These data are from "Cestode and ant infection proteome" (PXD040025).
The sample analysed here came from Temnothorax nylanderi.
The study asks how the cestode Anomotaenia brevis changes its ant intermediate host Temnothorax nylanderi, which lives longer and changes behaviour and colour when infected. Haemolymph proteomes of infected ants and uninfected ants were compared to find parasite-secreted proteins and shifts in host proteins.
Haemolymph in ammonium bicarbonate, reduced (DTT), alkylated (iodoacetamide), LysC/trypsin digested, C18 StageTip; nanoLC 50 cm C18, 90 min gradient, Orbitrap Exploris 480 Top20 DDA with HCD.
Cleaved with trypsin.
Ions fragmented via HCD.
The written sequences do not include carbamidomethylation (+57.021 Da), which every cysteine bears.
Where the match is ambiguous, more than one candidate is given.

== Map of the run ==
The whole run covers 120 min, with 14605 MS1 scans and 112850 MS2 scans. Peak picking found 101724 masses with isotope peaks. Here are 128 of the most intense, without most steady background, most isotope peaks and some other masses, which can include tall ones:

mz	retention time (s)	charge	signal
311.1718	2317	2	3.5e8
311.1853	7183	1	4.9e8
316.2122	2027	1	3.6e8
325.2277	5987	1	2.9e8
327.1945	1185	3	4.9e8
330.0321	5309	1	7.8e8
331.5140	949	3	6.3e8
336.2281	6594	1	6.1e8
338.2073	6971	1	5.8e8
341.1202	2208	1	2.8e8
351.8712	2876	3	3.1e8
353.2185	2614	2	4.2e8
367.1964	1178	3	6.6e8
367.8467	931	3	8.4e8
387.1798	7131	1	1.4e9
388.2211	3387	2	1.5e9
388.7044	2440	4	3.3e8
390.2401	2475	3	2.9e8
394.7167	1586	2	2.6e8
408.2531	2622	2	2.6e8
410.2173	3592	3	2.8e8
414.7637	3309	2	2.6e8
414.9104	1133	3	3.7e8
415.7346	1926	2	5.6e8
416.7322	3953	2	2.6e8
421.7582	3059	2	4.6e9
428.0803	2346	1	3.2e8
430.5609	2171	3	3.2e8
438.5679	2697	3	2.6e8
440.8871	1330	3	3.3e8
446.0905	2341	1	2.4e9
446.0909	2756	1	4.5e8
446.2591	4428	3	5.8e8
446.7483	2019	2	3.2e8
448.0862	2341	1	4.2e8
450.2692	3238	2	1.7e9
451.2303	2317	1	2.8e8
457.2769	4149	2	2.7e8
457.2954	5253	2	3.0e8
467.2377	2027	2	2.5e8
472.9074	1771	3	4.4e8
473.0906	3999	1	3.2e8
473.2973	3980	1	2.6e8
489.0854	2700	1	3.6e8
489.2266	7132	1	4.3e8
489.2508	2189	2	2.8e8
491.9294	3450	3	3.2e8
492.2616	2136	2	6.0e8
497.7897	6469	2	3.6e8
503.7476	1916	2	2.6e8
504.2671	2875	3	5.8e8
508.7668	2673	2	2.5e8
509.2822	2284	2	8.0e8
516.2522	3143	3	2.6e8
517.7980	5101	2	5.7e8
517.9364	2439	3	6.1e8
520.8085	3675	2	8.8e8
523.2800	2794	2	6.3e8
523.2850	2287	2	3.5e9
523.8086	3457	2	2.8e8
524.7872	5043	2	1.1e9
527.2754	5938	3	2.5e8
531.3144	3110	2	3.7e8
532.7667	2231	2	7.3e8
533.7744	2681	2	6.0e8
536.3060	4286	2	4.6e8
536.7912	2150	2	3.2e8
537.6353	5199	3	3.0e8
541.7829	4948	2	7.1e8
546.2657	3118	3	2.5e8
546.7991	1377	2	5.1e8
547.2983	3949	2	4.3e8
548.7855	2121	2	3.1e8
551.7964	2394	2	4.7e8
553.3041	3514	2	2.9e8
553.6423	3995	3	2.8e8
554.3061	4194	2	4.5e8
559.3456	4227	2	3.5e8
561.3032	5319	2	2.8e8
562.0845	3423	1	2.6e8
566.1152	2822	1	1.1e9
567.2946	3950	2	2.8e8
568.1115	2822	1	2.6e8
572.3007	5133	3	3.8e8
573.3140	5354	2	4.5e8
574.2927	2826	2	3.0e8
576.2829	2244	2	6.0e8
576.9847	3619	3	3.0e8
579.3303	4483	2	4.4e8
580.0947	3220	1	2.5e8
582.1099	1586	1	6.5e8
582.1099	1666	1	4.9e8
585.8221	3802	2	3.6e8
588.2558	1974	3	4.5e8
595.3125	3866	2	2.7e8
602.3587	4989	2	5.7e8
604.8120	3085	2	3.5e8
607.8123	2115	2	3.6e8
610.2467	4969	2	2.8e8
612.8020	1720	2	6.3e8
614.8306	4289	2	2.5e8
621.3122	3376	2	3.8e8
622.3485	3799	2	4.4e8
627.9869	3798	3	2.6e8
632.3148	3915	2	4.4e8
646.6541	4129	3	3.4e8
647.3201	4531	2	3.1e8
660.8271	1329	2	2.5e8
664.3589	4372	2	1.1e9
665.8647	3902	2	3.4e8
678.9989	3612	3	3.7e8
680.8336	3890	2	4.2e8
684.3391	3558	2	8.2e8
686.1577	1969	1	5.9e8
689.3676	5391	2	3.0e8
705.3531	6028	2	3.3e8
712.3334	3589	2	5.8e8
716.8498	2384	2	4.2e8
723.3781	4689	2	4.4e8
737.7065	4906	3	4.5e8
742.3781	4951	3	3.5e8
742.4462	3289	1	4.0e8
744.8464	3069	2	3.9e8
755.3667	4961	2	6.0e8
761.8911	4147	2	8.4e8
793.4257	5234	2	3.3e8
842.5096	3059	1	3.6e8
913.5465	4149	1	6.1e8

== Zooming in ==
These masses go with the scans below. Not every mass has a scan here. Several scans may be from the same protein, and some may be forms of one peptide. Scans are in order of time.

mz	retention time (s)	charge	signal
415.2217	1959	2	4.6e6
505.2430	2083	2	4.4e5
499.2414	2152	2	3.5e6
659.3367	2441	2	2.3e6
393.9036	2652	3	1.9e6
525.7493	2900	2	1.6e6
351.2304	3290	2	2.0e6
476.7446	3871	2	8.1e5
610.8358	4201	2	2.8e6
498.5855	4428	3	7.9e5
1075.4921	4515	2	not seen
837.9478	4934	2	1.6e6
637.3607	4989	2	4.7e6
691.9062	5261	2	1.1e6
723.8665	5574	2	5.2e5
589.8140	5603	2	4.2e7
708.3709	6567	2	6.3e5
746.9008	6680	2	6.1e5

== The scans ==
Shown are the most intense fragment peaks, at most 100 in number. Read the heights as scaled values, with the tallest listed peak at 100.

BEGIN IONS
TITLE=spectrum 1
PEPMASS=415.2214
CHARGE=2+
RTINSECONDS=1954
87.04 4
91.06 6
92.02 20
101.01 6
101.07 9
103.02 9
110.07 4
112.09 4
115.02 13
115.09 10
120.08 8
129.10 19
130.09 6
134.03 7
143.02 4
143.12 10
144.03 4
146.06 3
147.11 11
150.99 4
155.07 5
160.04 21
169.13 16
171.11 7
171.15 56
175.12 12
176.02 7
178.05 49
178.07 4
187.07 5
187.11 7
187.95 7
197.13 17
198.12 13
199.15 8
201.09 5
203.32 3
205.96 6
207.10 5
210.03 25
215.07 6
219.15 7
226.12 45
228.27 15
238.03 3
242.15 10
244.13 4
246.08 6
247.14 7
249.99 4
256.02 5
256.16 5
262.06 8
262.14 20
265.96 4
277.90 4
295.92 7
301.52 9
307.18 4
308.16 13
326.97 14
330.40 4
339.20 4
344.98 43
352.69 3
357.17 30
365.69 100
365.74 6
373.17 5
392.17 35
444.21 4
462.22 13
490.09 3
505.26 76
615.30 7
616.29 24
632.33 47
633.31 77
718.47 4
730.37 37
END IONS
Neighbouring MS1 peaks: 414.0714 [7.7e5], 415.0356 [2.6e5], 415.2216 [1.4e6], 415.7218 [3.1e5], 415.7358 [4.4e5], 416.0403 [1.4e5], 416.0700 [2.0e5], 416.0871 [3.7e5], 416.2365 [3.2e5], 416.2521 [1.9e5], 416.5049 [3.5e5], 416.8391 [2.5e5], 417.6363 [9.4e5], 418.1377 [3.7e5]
Ranked matches:
* VPQIGCR [0.98]
Peak labels: 101.07 -> imm. Q, 112.09 -> imm. R-NH3, 169.13 -> a2, 175.12 -> y1, 197.13 -> b2, 307.18 -> b3-H2O, 339.20 -> internal PQI, 357.17 -> y6-NH3 2+, 365.69 -> y6 2+, 392.17 -> y3, 505.26 -> y4, 616.29 -> y5-NH3, 633.31 -> y5, 730.37 -> y6

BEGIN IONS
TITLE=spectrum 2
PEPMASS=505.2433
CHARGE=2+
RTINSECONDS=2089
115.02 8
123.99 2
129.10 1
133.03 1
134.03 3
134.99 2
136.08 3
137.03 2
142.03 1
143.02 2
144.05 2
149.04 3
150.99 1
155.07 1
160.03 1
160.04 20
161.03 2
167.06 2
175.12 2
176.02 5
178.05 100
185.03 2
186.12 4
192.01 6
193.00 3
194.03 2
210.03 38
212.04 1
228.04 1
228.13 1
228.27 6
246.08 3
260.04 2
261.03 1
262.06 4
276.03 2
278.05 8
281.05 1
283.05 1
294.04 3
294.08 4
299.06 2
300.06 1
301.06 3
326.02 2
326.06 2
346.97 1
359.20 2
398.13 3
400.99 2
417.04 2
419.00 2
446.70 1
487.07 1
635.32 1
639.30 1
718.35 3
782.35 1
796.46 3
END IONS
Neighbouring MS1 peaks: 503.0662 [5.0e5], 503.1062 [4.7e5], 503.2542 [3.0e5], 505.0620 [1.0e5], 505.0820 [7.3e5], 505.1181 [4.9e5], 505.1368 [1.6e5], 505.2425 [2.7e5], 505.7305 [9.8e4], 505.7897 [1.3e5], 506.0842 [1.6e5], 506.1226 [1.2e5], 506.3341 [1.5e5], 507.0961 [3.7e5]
Ranked matches:
* VQM(ox)EFPSR [0.40]
Peak labels: 175.12 -> y1, 228.13 -> b2, 359.20 -> y3, 446.70 -> y7-H2O 2+, 635.32 -> y5, 718.35 -> y6-CH4SO, 782.35 -> y6

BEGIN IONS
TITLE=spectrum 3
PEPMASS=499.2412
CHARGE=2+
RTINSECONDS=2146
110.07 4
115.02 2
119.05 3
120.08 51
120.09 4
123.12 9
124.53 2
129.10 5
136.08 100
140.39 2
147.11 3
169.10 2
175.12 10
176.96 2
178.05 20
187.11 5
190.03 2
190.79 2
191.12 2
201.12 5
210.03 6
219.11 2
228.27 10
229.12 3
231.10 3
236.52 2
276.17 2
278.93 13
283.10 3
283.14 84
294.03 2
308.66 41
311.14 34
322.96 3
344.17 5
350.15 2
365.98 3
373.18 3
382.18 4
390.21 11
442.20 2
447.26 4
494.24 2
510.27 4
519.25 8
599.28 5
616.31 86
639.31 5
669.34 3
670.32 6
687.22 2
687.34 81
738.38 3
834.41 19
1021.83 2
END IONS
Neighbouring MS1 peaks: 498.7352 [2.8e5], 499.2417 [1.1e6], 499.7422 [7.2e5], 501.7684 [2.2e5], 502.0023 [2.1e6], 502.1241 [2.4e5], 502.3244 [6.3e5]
Ranked matches:
* YFAPENTR [0.99]
Peak labels: 120.08 -> imm. F, 136.08 -> imm. Y, 169.10 -> internal AP, 175.12 -> y1, 191.12 -> internal FA-CO, 219.11 -> internal FA, 276.17 -> y2, 283.14 -> a2, 308.66 -> y5 2+, 311.14 -> b2, 344.17 -> y6 2+, 373.18 -> y3-NH3, 382.18 -> b3, 390.21 -> y3, 519.25 -> y4, 599.28 -> y5-NH3, 616.31 -> y5, 669.34 -> y6-H2O, 670.32 -> y6-NH3, 687.34 -> y6, 834.41 -> y7

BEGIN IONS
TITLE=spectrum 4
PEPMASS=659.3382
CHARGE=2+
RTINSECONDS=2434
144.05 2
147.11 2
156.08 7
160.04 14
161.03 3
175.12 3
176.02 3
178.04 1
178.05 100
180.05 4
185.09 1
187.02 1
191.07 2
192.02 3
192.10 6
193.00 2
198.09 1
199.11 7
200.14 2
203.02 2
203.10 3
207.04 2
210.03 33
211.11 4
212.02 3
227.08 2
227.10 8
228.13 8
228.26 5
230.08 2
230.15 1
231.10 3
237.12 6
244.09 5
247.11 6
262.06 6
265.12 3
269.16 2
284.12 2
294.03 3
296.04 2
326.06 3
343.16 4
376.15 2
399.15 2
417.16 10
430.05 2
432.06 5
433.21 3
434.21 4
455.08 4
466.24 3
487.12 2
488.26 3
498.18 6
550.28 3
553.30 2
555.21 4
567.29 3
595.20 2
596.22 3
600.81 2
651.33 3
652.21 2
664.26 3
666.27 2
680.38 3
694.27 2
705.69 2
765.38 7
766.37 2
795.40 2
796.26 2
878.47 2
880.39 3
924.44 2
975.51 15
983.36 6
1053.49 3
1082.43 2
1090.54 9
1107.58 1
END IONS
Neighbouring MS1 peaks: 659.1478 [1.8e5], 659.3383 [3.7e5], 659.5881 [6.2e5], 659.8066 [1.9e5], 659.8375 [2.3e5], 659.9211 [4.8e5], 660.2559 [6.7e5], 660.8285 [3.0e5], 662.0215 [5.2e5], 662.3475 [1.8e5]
Ranked matches:
* VQDPLNTSGTTGK [0.99]
Peak labels: 147.11 -> y1, 200.14 -> a2, 211.11 -> b2-NH3, 228.13 -> b2, 343.16 -> b3, 488.26 -> y10 2+, 550.28 -> y6, 553.30 -> b5, 600.81 -> y12-H2O 2+, 651.33 -> y7, 765.38 -> y8, 878.47 -> y9, 975.51 -> y10, 1090.54 -> y11

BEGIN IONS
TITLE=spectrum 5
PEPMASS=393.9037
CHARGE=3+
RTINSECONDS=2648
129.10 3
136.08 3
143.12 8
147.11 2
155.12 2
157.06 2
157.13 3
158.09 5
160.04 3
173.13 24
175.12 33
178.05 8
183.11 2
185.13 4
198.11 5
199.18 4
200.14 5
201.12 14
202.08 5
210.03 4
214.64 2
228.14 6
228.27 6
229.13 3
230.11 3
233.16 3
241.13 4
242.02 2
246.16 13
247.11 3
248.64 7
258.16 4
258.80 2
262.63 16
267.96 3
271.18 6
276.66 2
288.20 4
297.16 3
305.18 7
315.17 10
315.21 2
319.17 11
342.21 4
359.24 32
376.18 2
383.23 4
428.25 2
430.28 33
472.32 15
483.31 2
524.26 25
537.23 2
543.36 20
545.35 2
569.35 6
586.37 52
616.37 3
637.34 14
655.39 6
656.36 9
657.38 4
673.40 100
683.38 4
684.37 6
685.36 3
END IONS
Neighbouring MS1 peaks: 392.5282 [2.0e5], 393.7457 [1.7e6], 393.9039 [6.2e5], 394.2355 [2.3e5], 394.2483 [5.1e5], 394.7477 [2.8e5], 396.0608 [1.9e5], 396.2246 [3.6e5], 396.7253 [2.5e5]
Ranked matches:
* TRHELLAALR [0.99]
Peak labels: 158.09 -> y1-NH3, 175.12 -> y1, 198.11 -> b3 2+, 241.13 -> b2-NH3, 258.16 -> b2, 262.63 -> b4 2+, 271.18 -> y2-NH3, 288.20 -> y2, 319.17 -> b5 2+, 342.21 -> y3-NH3, 359.24 -> y3, 430.28 -> y4, 524.26 -> b4, 543.36 -> y5, 637.34 -> b5

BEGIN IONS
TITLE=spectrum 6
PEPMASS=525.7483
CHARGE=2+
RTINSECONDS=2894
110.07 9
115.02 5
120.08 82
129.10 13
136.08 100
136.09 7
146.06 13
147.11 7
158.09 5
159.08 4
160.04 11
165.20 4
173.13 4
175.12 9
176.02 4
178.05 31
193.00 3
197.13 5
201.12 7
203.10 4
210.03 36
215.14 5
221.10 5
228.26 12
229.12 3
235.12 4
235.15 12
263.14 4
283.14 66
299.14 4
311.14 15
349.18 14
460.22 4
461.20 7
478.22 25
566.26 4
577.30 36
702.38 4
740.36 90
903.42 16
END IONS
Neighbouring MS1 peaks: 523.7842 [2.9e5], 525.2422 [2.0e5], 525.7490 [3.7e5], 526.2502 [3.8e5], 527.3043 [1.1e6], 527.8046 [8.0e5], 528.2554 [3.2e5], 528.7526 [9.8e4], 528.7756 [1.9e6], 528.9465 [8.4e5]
Ranked matches:
* FYYVESSR [0.99]
Peak labels: 120.08 -> imm. F, 136.08 -> imm. Y, 158.09 -> y1-NH3, 175.12 -> y1, 235.15 -> internal YV-CO, 263.14 -> internal YV, 283.14 -> a2, 311.14 -> b2, 349.18 -> y3, 460.22 -> y4-H2O, 461.20 -> y4-NH3, 478.22 -> y4, 577.30 -> y5, 740.36 -> y6, 903.42 -> y7

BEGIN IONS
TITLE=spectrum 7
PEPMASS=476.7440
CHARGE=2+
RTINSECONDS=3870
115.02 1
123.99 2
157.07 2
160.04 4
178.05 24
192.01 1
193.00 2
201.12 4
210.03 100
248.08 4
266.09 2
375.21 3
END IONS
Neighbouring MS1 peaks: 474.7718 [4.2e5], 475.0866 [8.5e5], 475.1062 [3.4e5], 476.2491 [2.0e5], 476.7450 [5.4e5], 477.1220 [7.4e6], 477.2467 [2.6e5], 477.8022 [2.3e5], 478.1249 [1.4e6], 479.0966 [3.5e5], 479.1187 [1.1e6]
Ranked matches:
* DLSYVPMK [0.60]
Peak labels: 201.12 -> a2, 375.21 -> y3

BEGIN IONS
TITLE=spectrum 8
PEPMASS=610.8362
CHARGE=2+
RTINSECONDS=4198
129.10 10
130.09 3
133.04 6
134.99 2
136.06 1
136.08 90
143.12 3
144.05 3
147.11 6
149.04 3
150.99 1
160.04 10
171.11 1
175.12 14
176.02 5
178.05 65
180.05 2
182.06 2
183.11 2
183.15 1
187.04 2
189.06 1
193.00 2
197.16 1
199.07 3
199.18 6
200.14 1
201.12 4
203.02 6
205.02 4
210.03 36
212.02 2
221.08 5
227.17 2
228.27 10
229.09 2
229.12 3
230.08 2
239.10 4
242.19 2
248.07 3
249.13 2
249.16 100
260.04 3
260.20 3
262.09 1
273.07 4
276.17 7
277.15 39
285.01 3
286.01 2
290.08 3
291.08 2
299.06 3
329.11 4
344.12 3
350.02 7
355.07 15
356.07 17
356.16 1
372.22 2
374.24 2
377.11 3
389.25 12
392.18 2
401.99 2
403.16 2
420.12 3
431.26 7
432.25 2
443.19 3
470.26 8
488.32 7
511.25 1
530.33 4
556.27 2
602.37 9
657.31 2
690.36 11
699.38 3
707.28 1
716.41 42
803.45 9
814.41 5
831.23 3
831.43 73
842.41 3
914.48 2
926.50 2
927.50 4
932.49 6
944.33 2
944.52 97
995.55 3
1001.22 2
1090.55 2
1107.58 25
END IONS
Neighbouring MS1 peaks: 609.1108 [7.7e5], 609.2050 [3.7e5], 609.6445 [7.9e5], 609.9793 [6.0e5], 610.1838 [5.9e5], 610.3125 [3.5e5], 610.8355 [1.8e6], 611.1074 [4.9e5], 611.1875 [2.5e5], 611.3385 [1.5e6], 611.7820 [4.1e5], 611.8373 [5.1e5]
Ranked matches:
* IYIDNNVLTR [0.99]
Peak labels: 136.08 -> imm. Y, 175.12 -> y1, 201.12 -> internal ID-CO, 229.09 -> internal NN, 229.12 -> internal ID, 230.08 -> internal DN, 249.16 -> a2, 276.17 -> y2, 277.15 -> b2, 344.12 -> internal DNN, 372.22 -> b3-H2O, 389.25 -> y3, 392.18 -> internal YID, 443.19 -> internal DNNV, 488.32 -> y4, 602.37 -> y5, 699.38 -> y6-NH3, 716.41 -> y6, 814.41 -> b7-H2O, 831.43 -> y7, 926.50 -> y8-H2O, 927.50 -> b8-H2O, 944.52 -> y8, 1090.55 -> y9-NH3, 1107.58 -> y9

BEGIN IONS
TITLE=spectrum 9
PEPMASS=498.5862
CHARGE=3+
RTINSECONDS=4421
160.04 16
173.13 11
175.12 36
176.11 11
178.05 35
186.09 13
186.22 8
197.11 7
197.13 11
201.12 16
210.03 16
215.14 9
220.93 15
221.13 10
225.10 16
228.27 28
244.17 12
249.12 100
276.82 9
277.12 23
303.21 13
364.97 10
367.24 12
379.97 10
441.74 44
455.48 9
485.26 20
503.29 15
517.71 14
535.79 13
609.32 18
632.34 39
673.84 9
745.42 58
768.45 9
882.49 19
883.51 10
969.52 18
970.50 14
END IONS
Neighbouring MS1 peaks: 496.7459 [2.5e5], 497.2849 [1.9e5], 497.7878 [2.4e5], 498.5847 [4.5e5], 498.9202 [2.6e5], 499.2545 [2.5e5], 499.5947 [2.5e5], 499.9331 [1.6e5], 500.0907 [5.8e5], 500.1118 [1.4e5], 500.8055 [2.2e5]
Ranked matches:
* FEFTSHLENTLR [0.99]
Peak labels: 175.12 -> y1, 197.11 -> internal SH-CO, 197.13 -> internal TL-H2O, 215.14 -> internal TL, 225.10 -> internal SH, 249.12 -> a2, 277.12 -> b2, 441.74 -> y7 2+, 485.26 -> y8 2+, 503.29 -> y4, 535.79 -> y9 2+, 609.32 -> y10 2+, 632.34 -> y5, 673.84 -> y11 2+, 745.42 -> y6, 882.49 -> y7, 969.52 -> y8

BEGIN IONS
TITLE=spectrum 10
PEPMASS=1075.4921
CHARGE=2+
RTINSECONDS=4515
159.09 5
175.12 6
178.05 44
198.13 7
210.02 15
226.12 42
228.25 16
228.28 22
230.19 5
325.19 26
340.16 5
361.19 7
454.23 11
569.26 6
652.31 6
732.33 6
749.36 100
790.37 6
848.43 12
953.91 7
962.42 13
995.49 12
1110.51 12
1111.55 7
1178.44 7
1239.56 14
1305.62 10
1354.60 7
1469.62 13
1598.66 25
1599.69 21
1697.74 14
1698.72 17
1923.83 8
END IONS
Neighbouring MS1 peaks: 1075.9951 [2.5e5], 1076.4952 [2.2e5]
Ranked matches:
* INPQVEDDEDFVPYQGER [0.99]
Peak labels: 175.12 -> y1, 198.13 -> internal PQ-CO, 226.12 -> internal PQ, 325.19 -> b3, 340.16 -> internal NPQ, 361.19 -> y3, 454.23 -> internal PQVE, 569.26 -> internal PQVED, 652.31 -> y5, 732.33 -> y6-NH3, 749.36 -> y6, 848.43 -> y7, 995.49 -> y8, 1110.51 -> y9, 1239.56 -> y10, 1354.60 -> y11, 1469.62 -> y12, 1598.66 -> y13, 1697.74 -> y14

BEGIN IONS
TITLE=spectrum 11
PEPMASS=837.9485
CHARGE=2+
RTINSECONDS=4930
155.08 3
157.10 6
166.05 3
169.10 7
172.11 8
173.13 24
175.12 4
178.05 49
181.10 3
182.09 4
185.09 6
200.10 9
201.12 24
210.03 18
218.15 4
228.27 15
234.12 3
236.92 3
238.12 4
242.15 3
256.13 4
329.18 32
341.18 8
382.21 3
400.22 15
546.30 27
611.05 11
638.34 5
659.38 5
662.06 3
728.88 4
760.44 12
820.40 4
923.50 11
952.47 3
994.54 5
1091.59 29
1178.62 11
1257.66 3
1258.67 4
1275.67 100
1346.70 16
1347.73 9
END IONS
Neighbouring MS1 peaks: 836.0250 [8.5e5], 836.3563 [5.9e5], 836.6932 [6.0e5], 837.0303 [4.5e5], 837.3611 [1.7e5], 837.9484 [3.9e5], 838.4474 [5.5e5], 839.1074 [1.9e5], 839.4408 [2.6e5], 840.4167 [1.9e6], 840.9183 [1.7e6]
Ranked matches:
* SLQAPSPAYTLNLGSR [0.99]
Peak labels: 157.10 -> internal PS-CO, 169.10 -> internal AP, 172.11 -> internal QA-CO, 173.13 -> a2, 175.12 -> y1, 185.09 -> internal PS, 200.10 -> internal QA, 201.12 -> b2, 238.12 -> internal APS-H2O, 242.15 -> internal LQ, 256.13 -> internal APS, 329.18 -> b3, 382.21 -> b4-H2O, 400.22 -> b4, 546.30 -> y5, 638.34 -> y12 2+, 659.38 -> y6, 728.88 -> y14-H2O 2+, 760.44 -> y7, 923.50 -> y8, 994.54 -> y9, 1091.59 -> y10, 1178.62 -> y11, 1257.66 -> y12-H2O, 1258.67 -> y12-H2O M+1, 1275.67 -> y12, 1346.70 -> y13

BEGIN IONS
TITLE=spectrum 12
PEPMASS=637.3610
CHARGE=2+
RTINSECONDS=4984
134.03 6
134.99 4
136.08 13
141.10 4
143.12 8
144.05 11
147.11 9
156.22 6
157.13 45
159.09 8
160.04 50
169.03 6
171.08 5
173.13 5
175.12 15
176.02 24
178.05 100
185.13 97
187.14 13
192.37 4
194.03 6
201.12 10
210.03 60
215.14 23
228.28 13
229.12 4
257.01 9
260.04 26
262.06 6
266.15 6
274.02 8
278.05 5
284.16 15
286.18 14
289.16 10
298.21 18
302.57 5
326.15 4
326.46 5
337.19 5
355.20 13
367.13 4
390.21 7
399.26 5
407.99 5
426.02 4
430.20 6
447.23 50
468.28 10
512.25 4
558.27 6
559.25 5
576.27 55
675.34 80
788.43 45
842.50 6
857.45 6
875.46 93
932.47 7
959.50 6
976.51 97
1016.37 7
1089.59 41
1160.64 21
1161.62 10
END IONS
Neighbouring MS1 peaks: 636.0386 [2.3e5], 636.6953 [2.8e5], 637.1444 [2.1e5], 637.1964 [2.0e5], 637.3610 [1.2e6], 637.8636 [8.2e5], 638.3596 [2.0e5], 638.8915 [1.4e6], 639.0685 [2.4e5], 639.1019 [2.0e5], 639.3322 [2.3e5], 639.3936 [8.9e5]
Ranked matches:
* IALTSLVEGTGGR [0.99]
Peak labels: 157.13 -> a2, 173.13 -> internal SL-CO, 175.12 -> y1, 185.13 -> b2, 187.14 -> internal LT-CO, 201.12 -> internal SL, 215.14 -> internal LT, 229.12 -> internal VE, 286.18 -> internal ALT, 289.16 -> y3, 298.21 -> b3, 390.21 -> y4, 399.26 -> b4, 430.20 -> y5-NH3, 447.23 -> y5, 468.28 -> b5-H2O, 558.27 -> y6-H2O, 559.25 -> y6-NH3, 576.27 -> y6, 675.34 -> y7, 788.43 -> y8, 857.45 -> y9-H2O, 875.46 -> y9, 976.51 -> y10, 1089.59 -> y11, 1160.64 -> y12

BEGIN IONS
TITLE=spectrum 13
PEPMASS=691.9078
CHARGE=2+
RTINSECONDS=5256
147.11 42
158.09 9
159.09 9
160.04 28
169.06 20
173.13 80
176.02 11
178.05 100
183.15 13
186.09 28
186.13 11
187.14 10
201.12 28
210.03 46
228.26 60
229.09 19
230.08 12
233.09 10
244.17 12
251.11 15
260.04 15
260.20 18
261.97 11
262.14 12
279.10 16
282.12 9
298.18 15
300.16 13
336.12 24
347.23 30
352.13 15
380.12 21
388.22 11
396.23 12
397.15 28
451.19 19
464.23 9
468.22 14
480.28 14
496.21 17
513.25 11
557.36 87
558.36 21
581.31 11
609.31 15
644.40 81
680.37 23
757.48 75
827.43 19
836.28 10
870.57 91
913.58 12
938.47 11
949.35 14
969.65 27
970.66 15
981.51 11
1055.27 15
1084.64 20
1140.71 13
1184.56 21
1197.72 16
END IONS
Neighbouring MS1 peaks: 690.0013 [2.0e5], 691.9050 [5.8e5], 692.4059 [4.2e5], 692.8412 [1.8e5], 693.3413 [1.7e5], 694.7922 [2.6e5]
Ranked matches:
* ANGGNVLLSPISIK [0.99]
Peak labels: 147.11 -> y1, 158.09 -> a2, 169.06 -> b2-NH3, 186.09 -> b2, 229.09 -> internal NGG, 260.20 -> y2, 282.12 -> b4-H2O, 298.18 -> internal LSP, 347.23 -> y3, 397.15 -> b5-NH3, 496.21 -> b6-NH3, 513.25 -> b6, 557.36 -> y5, 644.40 -> y6, 757.48 -> y7, 870.57 -> y8, 969.65 -> y9, 1140.71 -> y11, 1197.72 -> y12

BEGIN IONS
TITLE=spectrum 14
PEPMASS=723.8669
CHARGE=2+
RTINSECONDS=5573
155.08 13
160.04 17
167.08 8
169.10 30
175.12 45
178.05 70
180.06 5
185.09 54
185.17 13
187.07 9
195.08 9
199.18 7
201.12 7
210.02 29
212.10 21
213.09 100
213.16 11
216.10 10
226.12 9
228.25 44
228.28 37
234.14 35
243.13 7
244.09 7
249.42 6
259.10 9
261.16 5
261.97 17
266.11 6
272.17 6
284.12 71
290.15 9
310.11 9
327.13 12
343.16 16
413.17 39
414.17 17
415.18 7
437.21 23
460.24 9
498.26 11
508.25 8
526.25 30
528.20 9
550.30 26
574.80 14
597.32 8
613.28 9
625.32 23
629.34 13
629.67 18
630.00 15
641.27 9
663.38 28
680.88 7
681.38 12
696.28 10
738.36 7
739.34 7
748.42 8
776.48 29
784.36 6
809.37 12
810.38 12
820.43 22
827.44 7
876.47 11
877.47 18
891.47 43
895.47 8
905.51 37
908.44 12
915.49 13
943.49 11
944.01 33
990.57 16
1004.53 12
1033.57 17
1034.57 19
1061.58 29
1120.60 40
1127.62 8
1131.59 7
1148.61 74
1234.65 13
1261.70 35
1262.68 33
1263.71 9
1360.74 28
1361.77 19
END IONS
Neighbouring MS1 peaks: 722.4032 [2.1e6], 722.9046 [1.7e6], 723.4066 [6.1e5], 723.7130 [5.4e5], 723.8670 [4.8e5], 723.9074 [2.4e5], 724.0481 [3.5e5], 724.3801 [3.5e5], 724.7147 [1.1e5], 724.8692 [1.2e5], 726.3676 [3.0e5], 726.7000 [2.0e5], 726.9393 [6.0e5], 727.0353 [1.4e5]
Ranked matches:
* DPNSQELLIFDR [0.99]
Peak labels: 175.12 -> y1, 185.09 -> a2, 195.08 -> b2-H2O, 213.09 -> b2, 290.15 -> y2, 310.11 -> b3-NH3, 327.13 -> b3, 414.17 -> b4, 437.21 -> y3, 550.30 -> y4, 663.38 -> y5, 776.48 -> y6, 905.51 -> y7, 1033.57 -> y8, 1034.57 -> y8 M+1, 1120.60 -> y9, 1234.65 -> y10

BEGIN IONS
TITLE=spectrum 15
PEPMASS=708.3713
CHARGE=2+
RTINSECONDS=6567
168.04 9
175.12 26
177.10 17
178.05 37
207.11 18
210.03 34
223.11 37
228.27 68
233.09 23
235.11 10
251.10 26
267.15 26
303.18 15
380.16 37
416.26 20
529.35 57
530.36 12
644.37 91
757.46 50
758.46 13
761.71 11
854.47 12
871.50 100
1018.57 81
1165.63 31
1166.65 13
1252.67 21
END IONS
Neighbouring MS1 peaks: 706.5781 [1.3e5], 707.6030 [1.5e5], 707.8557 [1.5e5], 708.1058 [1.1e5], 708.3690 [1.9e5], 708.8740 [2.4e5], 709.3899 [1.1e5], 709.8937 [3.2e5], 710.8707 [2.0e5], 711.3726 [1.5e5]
Ranked matches:
* YSFFNIDLLQR [0.99]
Peak labels: 175.12 -> y1, 207.11 -> internal SF-CO, 223.11 -> a2, 233.09 -> b2-H2O, 235.11 -> internal SF, 251.10 -> b2, 303.18 -> y2, 380.16 -> b3-H2O, 416.26 -> y3, 529.35 -> y4, 644.37 -> y5, 757.46 -> y6, 854.47 -> y7-NH3, 871.50 -> y7, 1018.57 -> y8, 1165.63 -> y9, 1252.67 -> y10

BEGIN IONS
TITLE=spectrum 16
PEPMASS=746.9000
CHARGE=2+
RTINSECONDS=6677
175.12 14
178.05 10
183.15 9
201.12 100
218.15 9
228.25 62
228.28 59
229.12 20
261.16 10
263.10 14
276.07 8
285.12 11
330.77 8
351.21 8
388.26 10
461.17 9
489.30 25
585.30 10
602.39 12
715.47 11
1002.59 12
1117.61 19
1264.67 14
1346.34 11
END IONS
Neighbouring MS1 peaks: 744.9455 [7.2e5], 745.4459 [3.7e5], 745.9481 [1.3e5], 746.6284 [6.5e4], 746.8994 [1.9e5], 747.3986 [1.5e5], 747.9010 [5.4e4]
Ranked matches:
* DIFDDTALLTGIAK [0.99]
Peak labels: 201.12 -> a2, 218.15 -> y2, 229.12 -> b2, 261.16 -> internal IF, 263.10 -> internal FD, 388.26 -> y4, 489.30 -> y5, 602.39 -> y6, 715.47 -> y7, 1002.59 -> y10, 1117.61 -> y11, 1264.67 -> y12

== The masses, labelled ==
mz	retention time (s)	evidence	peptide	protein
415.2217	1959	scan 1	VPQIGCR	Serpin B3 (A0A4V3SA21)
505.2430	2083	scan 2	VQM(ox)EFPSR (only a guess)	Serpin B3 (A0A4V3SA21), if the peptide is right
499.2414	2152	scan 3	YFAPENTR	Serpin B3 (A0A4V3SA21)
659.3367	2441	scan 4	VQDPLNTSGTTGK	Serpin B3 (A0A4V3SA21)
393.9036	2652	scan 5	TRHELLAALR	Serpin B3 (A0A4V3SA21)
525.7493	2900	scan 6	FYYVESSR	Serpin B3 (A0A4V3SA21)
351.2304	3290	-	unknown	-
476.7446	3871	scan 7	DLSYVPMK (uncertain)	Serpin B3 (A0A4V3SA21), if the peptide is right
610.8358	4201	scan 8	IYIDNNVLTR	Serpin B3 (A0A4V3SA21)
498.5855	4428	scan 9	FEFTSHLENTLR	Serpin B3 (A0A4V3SA21)
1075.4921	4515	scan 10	INPQVEDDEDFVPYQGER	Serpin B3 (A0A4V3SA21)
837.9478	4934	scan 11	SLQAPSPAYTLNLGSR	Serpin B3 (A0A4V3SA21)
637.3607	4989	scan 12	IALTSLVEGTGGR	Serpin B3 (A0A4V3SA21)
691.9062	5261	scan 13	ANGGNVLLSPISIK	Serpin B3 (A0A4V3SA21)
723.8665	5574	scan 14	DPNSQELLIFDR	Phytanoyl-CoA dioxygenase domain-containing protein 1 homolog (A0A6J1R5W4)
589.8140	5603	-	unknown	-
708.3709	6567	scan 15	YSFFNIDLLQR	Serpin B3 (A0A4V3SA21)
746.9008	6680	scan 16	DIFDDTALLTGIAK	Serpin B3 (A0A4V3SA21)

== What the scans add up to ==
- Scans 1, 3, 4, 5, 6, 8, 9, 10, 11, 12, 13, 15 and 16: 13 peptides of Serpin B3 (DBV15_00165, A0A4V3SA21, Temnothorax longispinosus). These scans cover residues 37-54, 69-82, 123-148, 221-228, 251-258, 319-330, 336-349, 418-430, 464-474, 492-514 and 642-648 of its 844 residues. Scans 2 and 7 may belong here too.